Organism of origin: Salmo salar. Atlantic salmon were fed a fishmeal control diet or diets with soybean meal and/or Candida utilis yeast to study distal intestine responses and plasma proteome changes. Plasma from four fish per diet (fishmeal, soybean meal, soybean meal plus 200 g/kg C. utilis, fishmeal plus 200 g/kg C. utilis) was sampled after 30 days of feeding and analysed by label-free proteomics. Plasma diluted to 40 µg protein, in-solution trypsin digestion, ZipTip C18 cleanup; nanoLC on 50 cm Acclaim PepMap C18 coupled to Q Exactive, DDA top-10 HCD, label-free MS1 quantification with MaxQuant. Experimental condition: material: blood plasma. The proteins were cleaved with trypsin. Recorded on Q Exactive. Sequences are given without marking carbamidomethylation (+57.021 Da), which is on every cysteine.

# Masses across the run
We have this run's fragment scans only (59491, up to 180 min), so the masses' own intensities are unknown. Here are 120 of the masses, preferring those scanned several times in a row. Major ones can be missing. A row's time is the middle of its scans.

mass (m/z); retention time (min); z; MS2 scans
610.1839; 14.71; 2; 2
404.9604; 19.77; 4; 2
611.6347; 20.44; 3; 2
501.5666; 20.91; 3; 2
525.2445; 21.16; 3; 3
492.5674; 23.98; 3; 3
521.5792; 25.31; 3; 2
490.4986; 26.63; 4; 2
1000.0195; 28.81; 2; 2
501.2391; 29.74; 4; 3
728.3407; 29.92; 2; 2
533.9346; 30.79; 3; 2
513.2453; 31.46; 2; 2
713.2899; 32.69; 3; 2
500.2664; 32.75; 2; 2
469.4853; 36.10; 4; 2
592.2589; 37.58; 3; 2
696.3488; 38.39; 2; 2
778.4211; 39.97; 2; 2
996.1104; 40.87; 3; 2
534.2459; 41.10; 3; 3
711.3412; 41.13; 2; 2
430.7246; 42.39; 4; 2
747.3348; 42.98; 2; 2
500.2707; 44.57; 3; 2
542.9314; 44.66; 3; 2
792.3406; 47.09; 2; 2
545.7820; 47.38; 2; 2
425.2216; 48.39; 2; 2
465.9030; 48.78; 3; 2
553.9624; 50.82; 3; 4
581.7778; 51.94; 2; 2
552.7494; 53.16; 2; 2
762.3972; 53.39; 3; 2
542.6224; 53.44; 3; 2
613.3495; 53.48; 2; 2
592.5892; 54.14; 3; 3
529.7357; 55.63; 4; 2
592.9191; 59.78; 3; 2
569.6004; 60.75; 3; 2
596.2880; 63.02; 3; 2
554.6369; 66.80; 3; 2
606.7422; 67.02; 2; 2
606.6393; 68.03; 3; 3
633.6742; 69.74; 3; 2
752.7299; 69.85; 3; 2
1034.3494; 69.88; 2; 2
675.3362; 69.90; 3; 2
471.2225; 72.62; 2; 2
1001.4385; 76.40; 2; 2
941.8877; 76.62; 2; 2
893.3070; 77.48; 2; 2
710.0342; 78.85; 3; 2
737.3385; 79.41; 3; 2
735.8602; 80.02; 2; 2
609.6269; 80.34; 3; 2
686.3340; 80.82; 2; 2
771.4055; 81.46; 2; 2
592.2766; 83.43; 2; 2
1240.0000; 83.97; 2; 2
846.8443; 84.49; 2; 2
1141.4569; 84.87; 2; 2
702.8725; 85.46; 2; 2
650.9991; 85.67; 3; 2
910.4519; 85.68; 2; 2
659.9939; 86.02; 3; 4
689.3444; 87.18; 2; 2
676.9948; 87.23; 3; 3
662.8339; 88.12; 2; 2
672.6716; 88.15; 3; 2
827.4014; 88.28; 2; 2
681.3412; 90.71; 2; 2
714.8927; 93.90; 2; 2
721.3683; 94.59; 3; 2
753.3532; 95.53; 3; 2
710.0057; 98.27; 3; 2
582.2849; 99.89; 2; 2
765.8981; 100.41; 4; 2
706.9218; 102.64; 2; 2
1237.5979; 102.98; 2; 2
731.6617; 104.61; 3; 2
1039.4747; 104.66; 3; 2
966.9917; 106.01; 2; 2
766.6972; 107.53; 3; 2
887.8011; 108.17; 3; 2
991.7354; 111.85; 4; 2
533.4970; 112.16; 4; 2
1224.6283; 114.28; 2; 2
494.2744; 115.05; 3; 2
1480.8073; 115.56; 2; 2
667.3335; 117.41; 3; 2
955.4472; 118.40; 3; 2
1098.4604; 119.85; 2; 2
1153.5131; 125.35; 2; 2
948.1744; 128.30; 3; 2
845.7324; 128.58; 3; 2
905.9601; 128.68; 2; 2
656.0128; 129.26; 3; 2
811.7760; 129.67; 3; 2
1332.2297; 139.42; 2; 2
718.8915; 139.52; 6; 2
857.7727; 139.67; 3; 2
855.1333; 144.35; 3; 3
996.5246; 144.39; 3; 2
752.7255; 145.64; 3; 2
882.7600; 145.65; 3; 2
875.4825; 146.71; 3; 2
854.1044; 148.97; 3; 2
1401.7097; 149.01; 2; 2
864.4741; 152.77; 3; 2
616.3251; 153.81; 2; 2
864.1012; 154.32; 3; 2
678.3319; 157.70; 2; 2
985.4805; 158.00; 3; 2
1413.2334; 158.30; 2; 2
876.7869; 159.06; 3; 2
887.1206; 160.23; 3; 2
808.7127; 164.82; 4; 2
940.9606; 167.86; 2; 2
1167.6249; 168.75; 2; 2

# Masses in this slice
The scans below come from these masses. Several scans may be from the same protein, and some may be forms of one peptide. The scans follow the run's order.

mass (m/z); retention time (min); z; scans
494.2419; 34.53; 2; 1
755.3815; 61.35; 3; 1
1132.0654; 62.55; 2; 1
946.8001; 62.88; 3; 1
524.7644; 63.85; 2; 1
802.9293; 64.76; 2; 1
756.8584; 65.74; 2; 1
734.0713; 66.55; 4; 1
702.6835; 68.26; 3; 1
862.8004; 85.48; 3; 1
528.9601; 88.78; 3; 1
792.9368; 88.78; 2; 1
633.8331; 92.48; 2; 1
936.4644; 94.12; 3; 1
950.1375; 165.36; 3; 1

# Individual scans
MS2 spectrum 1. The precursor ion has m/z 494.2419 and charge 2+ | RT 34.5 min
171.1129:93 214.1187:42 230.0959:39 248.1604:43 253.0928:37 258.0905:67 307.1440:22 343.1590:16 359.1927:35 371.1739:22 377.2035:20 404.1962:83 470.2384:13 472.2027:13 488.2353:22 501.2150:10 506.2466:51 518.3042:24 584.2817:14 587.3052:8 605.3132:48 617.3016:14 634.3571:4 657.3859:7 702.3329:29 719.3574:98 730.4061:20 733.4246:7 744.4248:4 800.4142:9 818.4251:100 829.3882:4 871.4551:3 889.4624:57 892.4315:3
Explained peaks: 230.0959 -> a2, 258.0905 -> b2, 307.1440 -> y2, 371.1739 -> b3, 404.1962 -> y3, 470.2384 -> b4, 501.2150 -> y4-17, 584.2817 -> b5, 617.3016 -> y5, 730.4061 -> y6
Shortlist:
1. PCLVNPCK: 95%

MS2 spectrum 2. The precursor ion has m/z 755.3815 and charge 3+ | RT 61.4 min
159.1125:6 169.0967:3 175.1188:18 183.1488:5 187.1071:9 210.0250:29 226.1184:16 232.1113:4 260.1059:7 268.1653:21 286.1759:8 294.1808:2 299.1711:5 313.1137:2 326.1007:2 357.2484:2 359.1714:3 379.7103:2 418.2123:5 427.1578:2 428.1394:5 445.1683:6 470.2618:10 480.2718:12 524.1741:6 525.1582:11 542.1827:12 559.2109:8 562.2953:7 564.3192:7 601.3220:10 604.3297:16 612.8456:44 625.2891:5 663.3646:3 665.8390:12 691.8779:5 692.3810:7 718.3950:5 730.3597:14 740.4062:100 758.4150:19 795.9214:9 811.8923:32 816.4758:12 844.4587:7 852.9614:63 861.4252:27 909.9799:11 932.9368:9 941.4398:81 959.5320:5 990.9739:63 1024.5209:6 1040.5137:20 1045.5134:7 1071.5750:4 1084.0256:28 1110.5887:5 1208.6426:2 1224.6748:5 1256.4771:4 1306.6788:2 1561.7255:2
Explained peaks: 175.1188 -> y1, 313.1137 -> b4-18, 427.1578 -> b5-18, 428.1394 -> b5-17, 445.1683 -> b5, 480.2718 -> y8^2, 542.1827 -> b6-17, 559.2109 -> b6, 564.3192 -> y10^2, 604.3297 -> y11-17^2, 612.8456 -> y11^2, 663.3646 -> y12^2, 691.8779 -> y13^2, 692.3810 -> y13^2 13C, 740.4062 -> y14^2, 795.9214 -> y15-17^2, 844.4587 -> y16-17^2, 852.9614 -> y16^2, 909.9799 -> y17^2, 959.5320 -> y8, 1110.5887 -> y10-17, 1224.6748 -> y11
Shortlist:
1. TN[Deamidated]GGNNPQPGTPPAPSSPFLRR isolated at M+1: 85%
2. TNGGN[Deamidated]NPQPGTPPAPSSPFLRR isolated at M+1: 5%

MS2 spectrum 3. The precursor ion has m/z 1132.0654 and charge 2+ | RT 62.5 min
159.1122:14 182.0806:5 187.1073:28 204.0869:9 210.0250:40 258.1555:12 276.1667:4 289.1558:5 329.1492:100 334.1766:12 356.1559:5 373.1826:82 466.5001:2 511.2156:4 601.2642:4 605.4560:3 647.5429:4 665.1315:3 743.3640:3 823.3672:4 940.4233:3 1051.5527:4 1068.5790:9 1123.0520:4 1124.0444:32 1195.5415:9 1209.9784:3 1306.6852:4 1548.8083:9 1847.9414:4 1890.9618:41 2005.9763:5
Explained peaks: 258.1555 -> b2, 356.1559 -> b3-17, 373.1826 -> b3, 601.2642 -> b6, 940.4233 -> b9, 1051.5527 -> y10-17, 1068.5790 -> y10, 1123.0520 -> parent-18^2, 1195.5415 -> b12, 1306.6852 -> y13-17, 1548.8083 -> y15, 1890.9618 -> y19, 2005.9763 -> y20
Shortlist:
1. RTN[Deamidated]GGNNPQPGTPPAPSSPFLR: 90%

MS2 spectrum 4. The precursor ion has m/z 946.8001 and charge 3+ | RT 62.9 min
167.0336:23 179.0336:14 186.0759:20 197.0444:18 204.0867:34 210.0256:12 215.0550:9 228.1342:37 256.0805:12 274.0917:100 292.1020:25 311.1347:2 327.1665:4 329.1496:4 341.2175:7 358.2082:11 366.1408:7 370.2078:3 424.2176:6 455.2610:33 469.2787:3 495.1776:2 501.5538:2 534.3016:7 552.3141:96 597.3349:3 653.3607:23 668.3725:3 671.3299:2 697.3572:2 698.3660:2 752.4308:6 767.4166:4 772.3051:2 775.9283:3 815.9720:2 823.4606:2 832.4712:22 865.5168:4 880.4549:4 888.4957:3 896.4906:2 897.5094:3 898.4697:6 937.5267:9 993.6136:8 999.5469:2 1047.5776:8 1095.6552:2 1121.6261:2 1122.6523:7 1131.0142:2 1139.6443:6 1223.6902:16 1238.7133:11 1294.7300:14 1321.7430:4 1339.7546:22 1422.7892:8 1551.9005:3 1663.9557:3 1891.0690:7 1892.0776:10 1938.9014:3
Explained peaks: 186.0759 -> HexNAc-H2O oxonium, 204.0867 -> HexNAc oxonium, 228.1342 -> b2, 274.0917 -> NeuAc-H2O oxonium, 292.1020 -> NeuAc oxonium, 341.2175 -> b3, 358.2082 -> y3, 366.1408 -> HexHexNAc oxonium, 370.2078 -> int. QIQ, 455.2610 -> y4, 469.2787 -> b4, 552.3141 -> y5, 597.3349 -> b5, 653.3607 -> y6, 668.3725 -> b6, 752.4308 -> y7, 767.4166 -> y14-17^2, 775.9283 -> y14^2, 815.9720 -> b15^2, 823.4606 -> y15-18^2, 832.4712 -> y15^2, 865.5168 -> y8, 880.4549 -> b8-18, 896.4906 -> y16^2, 898.4697 -> b8, 993.6136 -> y9, 1047.5776 -> Y1^2, 1121.6261 -> b10-18, 1122.6523 -> y10, 1139.6443 -> b10, 1223.6902 -> y11, 1238.7133 -> b11, 1294.7300 -> y12, 1321.7430 -> b12-18, 1339.7546 -> b12, 1422.7892 -> y13, 1663.9557 -> y15, 1891.0690 -> Y0, 1892.0776 -> Y0 13C
Shortlist:
1. VQIQQATEKLVTPPPNK with O-linked sugar of composition HexNAc1Hex1NeuAc2 (+947.323 Da) (unlocalised): 90%

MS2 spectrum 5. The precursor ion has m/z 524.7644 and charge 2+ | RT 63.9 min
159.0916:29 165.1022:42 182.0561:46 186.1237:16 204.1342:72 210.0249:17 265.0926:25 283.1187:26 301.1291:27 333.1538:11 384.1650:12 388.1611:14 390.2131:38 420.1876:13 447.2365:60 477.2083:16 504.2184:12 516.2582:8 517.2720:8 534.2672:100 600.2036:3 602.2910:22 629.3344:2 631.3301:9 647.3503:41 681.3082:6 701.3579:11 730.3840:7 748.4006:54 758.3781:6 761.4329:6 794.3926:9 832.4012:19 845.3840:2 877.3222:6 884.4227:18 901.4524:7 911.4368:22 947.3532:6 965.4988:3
Explained peaks: 159.0916 -> imm(W), 186.1237 -> y2-18, 204.1342 -> y2, 283.1187 -> b2-18, 301.1291 -> b2, 384.1650 -> b3-18, 388.1611 -> int. SGWG, 390.2131 -> y3, 447.2365 -> y4, 534.2672 -> y5, 602.2910 -> b5, 629.3344 -> y6-18, 647.3503 -> y6, 730.3840 -> y7-18, 748.4006 -> y7, 884.4227 -> y8-17, 901.4524 -> y8
Shortlist:
1. FH[Oxidation]TLSGWGK: 90%

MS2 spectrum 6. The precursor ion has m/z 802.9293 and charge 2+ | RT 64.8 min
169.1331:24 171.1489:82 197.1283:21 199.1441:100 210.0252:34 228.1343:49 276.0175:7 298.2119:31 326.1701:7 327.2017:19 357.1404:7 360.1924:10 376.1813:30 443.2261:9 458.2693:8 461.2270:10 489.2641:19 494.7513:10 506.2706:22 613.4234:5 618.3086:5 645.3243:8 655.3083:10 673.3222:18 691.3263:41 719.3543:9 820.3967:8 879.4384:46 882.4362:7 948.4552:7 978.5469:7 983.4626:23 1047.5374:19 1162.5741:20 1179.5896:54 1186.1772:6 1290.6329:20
Explained peaks: 169.1331 -> int. PV-28, 171.1489 -> a2, 197.1283 -> int. PV, 199.1441 -> b2, 228.1343 -> int. VQ, 298.2119 -> b3, 327.2017 -> int. VVQ, 360.1924 -> int. PVY, 376.1813 -> y3, 489.2641 -> y4, 618.3086 -> y5, 645.3243 -> y11-18^2, 691.3263 -> int. PVYTTE, 719.3543 -> y6, 820.3967 -> y7, 983.4626 -> y8, 1179.5896 -> y10
Shortlist:
1. VVVQPVYTTEIKDN: 99%

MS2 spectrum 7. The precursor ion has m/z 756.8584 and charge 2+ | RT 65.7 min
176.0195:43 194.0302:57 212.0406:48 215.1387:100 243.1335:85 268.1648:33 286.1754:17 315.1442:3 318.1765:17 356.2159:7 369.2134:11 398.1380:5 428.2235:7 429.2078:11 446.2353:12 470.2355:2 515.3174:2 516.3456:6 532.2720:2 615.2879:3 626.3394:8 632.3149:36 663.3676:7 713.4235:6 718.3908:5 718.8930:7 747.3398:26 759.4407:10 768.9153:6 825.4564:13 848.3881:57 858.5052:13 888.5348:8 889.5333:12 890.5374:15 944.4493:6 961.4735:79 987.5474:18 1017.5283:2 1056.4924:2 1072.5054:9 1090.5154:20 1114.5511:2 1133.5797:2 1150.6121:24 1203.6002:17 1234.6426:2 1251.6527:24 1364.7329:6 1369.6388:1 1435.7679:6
Explained peaks: nothing assigned
Shortlist: no peptide assigned

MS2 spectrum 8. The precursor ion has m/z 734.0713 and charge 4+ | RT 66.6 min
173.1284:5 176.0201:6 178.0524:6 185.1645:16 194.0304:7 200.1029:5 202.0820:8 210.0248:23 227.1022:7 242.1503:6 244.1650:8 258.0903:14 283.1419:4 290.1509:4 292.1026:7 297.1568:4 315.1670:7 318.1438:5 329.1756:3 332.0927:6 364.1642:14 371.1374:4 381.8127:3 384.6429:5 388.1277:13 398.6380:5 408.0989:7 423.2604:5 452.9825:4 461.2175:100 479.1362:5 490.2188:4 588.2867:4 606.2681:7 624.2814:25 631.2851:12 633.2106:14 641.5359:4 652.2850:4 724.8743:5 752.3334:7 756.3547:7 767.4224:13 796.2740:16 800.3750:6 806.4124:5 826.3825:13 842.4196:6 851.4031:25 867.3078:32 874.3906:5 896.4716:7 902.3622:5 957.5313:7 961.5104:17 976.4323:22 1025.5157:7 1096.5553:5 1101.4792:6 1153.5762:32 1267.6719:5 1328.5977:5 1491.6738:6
Explained peaks: 200.1029 -> int. AQ, 242.1503 -> int. ALG, 258.0903 -> int. PC, 318.1438 -> int. PGY, 364.1642 -> y3, 408.0989 -> b3, 461.2175 -> y4, 479.1362 -> b4, 624.2814 -> y5, 633.2106 -> b6, 752.3334 -> y6, 796.2740 -> b7, 851.4031 -> y7, 867.3078 -> b8, 874.3906 -> y15-18^2, 976.4323 -> y17^2
Shortlist:
1. CSCAPGYALGEDGRQCVAQVQYPCGK isolated at M+2: 85%

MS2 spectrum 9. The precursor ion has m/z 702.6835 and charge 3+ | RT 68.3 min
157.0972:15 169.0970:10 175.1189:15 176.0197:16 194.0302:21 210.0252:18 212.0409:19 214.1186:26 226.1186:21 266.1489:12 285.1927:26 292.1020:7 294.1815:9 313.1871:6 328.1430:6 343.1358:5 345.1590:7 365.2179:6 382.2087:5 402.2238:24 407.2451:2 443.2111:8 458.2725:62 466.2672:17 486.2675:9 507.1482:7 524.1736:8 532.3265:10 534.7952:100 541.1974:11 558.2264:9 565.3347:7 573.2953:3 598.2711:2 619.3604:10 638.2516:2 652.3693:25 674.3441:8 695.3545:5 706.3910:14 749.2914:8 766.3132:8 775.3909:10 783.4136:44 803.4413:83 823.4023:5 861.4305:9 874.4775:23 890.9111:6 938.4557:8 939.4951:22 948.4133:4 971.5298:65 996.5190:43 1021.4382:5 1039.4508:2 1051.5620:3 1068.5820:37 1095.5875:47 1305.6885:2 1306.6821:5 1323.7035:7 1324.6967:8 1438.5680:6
Explained peaks: 169.0970 -> int. PA, 175.1189 -> y1, 226.1186 -> int. PQ, 266.1489 -> int. PPA, 343.1358 -> int. NGGN, 402.2238 -> y7^2, 486.2675 -> y9^2, 532.3265 -> y4, 534.7952 -> y10^2, 541.1974 -> b6-17, 558.2264 -> b6, 619.3604 -> y5, 638.2516 -> b7-17, 706.3910 -> y6, 766.3132 -> b8-17, 803.4413 -> y7, 874.4775 -> y8, 971.5298 -> y9, 1021.4382 -> b11-17, 1051.5620 -> y10-17, 1068.5820 -> y10, 1305.6885 -> y13-18, 1306.6821 -> y13-17, 1323.7035 -> y13, 1324.6967 -> y13 13C
Shortlist:
1. TNGGNNPQPGTPPAPSSPFLR: 99%

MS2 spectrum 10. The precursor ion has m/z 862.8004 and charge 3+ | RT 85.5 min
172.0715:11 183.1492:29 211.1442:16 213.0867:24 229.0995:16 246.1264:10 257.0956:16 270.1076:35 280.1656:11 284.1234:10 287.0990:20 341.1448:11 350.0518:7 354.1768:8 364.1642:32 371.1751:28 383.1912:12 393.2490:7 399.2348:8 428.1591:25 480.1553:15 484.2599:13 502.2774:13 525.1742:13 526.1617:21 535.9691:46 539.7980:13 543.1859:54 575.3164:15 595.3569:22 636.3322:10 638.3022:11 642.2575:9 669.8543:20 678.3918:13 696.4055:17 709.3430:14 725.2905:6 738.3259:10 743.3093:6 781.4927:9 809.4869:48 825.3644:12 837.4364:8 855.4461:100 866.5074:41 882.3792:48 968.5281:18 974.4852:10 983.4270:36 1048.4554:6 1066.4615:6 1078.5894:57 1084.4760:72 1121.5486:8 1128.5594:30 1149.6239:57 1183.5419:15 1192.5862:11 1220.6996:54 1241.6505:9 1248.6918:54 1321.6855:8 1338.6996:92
Explained peaks: 183.1492 -> int. PI-28, 211.1442 -> int. PI, 213.0867 -> int. PD, 270.1076 -> int. GPD, 284.1234 -> int. PDA, 341.1448 -> int. GPDA, 354.1768 -> int. PQQ, 371.1751 -> int. PIC, 383.1912 -> int. LGPD, 399.2348 -> b3, 484.2599 -> int. PICL, 502.2774 -> y4, 539.7980 -> b10^2, 575.3164 -> b11^2, 595.3569 -> b5, 638.3022 -> int. PQQHF, 669.8543 -> y11^2, 678.3918 -> b6-18, 696.4055 -> b6, 709.3430 -> int. PQQHFA, 781.4927 -> a7, 809.4869 -> b7, 855.4461 -> y7, 866.5074 -> b8, 968.5281 -> y8, 1078.5894 -> b10, 1128.5594 -> y9, 1149.6239 -> b11, 1220.6996 -> a12, 1241.6505 -> y10, 1248.6918 -> b12, 1338.6996 -> y11
Shortlist:
1. LREPVTLGPDAVPICLPQQHFAK: 99%

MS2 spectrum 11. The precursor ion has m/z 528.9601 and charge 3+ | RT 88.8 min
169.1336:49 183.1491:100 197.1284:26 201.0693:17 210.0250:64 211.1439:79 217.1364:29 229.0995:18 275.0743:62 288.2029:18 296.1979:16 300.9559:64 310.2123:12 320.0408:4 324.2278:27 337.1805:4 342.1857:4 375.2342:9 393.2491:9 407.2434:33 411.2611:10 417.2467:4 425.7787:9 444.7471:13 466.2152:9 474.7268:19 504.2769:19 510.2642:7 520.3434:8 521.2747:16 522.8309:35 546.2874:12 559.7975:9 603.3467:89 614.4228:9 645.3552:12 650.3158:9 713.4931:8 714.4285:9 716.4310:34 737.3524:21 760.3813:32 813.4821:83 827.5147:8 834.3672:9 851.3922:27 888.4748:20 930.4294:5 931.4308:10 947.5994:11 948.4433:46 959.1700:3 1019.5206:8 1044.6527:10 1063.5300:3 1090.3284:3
Explained peaks: 197.1284 -> b2-18, 296.1979 -> b3-18, 393.2491 -> b4-18, 411.2611 -> b4, 466.2152 -> y8-17^2, 474.7268 -> y8^2, 521.2747 -> y4, 650.3158 -> y5, 737.3524 -> y6, 834.3672 -> y7-17, 851.3922 -> y7, 930.4294 -> y8-18, 948.4433 -> y8
Shortlist:
1. LTVPILPNSECTLK: 90%

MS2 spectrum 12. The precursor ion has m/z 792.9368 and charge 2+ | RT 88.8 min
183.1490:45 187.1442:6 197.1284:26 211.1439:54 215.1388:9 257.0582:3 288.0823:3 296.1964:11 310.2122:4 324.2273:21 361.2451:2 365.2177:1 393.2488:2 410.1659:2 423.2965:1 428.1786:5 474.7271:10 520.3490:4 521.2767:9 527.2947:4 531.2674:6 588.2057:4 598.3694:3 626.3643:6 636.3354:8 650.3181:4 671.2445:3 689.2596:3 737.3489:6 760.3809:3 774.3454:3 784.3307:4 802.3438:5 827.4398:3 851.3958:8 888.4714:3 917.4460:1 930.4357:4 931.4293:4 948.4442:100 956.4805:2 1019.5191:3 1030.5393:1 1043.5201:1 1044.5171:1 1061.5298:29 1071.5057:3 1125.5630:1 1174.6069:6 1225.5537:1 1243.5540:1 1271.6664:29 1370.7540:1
Same neutral mass as scan 11, at another charge and at about the same time. Shared peaks include scan 11's y4, y5, y6, y7, y8 and y8^2.
Explained peaks: 183.1490 -> int. PI-28, 187.1442 -> a2, 197.1284 -> b2-18, 211.1439 -> int. PI, 215.1388 -> b2, 296.1964 -> b3-18, 310.2122 -> int. VPI, 324.2273 -> int. PIL, 361.2451 -> y3, 393.2488 -> b4-18, 423.2965 -> int. VPIL, 428.1786 -> int. PNSE, 474.7271 -> y8^2, 521.2767 -> y4, 531.2674 -> y9^2, 588.2057 -> int. PNSEC, 636.3354 -> y11^2, 650.3181 -> y5, 689.2596 -> int. PNSECT, 737.3489 -> y6, 851.3958 -> y7, 930.4357 -> y8-18, 948.4442 -> y8, 1043.5201 -> y9-18, 1044.5171 -> y9-18 13C, 1061.5298 -> y9, 1174.6069 -> y10, 1271.6664 -> y11
Shortlist:
1. LTVPILPNSECTLK: 99%

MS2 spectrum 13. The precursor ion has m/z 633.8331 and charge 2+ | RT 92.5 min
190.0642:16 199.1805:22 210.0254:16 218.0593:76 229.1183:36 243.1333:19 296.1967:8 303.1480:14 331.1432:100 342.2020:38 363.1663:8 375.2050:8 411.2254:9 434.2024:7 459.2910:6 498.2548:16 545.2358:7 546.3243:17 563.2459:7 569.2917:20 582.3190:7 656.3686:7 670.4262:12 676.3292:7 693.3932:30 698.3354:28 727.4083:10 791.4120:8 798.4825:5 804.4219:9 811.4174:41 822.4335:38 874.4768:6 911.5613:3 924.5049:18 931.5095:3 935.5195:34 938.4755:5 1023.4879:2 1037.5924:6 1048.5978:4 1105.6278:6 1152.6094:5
Explained peaks: nothing assigned
Shortlist: unknown

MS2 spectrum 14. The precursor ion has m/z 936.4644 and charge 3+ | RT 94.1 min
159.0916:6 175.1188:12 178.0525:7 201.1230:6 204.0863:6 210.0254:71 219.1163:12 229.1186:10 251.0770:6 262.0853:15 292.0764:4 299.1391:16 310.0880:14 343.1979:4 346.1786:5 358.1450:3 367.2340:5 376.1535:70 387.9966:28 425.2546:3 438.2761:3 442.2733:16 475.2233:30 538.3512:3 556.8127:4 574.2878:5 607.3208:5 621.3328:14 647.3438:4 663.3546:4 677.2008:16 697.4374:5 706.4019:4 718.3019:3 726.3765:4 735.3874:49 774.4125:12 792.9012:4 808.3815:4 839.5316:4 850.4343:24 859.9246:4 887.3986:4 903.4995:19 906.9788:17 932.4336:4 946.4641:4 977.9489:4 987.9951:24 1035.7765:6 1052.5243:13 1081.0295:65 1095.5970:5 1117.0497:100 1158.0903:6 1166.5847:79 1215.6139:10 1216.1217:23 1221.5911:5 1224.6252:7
Explained peaks: 175.1188 -> y1, 201.1230 -> a2, 229.1186 -> b2, 346.1786 -> int. M[Oxidation]VV, 358.1450 -> b3-18, 376.1535 -> b3, 425.2546 -> y4-17, 442.2733 -> y4, 475.2233 -> b4, 556.8127 -> y10^2, 574.2878 -> b5, 621.3328 -> y11^2, 726.3765 -> y13-18^2, 735.3874 -> y13^2, 792.9012 -> y14^2, 987.9951 -> y17^2, 1052.5243 -> y18^2, 1081.0295 -> y19^2, 1095.5970 -> y10-17, 1215.6139 -> y22^2, 1216.1217 -> y22^2 13C, 1221.5911 -> b11, 1224.6252 -> y11-17
Shortlist:
1. DLM[Oxidation]VVAGEYNIDVEEGSEQRIPVAR isolated at M+2: 99%

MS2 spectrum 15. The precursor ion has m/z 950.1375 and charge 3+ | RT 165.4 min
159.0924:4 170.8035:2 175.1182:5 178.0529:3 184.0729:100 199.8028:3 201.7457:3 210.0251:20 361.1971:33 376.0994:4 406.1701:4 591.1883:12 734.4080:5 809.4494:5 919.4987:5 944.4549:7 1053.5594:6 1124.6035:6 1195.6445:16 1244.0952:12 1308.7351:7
Explained peaks: 175.1182 -> y1, 809.4494 -> y7, 1053.5594 -> y9, 1124.6035 -> y10, 1195.6445 -> y11, 1308.7351 -> y12
Shortlist:
1. MYKHSNN[Deamidated]KSMTSGAIAAMLSTILYGR isolated at M+2: 30%
2. MYKHSN[Deamidated]NKSMTSGAIAAMLSTILYGR isolated at M+2: 30%

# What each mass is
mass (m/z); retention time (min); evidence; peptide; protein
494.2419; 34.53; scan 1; PCLVNPCK; f7i
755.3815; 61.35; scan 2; TN[Deamidated]GGNNPQPGTPPAPSSPFLRR isolated at M+1; f7i
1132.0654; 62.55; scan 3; RTN[Deamidated]GGNNPQPGTPPAPSSPFLR; f7i
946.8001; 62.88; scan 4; VQIQQATEKLVTPPPNK + O-linked sugar of composition HexNAc1Hex1NeuAc2 (+947.323 Da) (site open); f7i
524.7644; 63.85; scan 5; FH[Oxidation]TLSGWGK; f7i
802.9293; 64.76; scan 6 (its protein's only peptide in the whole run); VVVQPVYTTEIKDN; Galectin-3-binding protein A (A0A1S3T456) (rests on one peptide)
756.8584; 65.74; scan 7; unassigned; -
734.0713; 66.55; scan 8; CSCAPGYALGEDGRQCVAQVQYPCGK isolated at M+2; f7i
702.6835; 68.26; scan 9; TNGGNNPQPGTPPAPSSPFLR; f7i
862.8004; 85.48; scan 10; LREPVTLGPDAVPICLPQQHFAK; f7i
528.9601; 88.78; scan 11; LTVPILPNSECTLK; f7i
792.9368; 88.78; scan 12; LTVPILPNSECTLK; f7i
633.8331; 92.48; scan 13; unassigned; -
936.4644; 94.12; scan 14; DLM[Oxidation]VVAGEYNIDVEEGSEQRIPVAR isolated at M+2; f7i
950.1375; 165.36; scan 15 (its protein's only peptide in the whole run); MYKHSNN[Deamidated]KSMTSGAIAAMLSTILYGR isolated at M+2 (only a guess); PSB1A, if the peptide is right (rests on one peptide)

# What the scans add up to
- Scans 1, 2, 3, 4, 5, 8, 9, 10, 11, 12 and 14: 10 peptides of Coagulation factor VIIi (f7i, A0ABM3D8P3). These scans cover residues 86-93, 148-173, 237-261, 282-304, 312-357 and 458-474 of its 480 residues.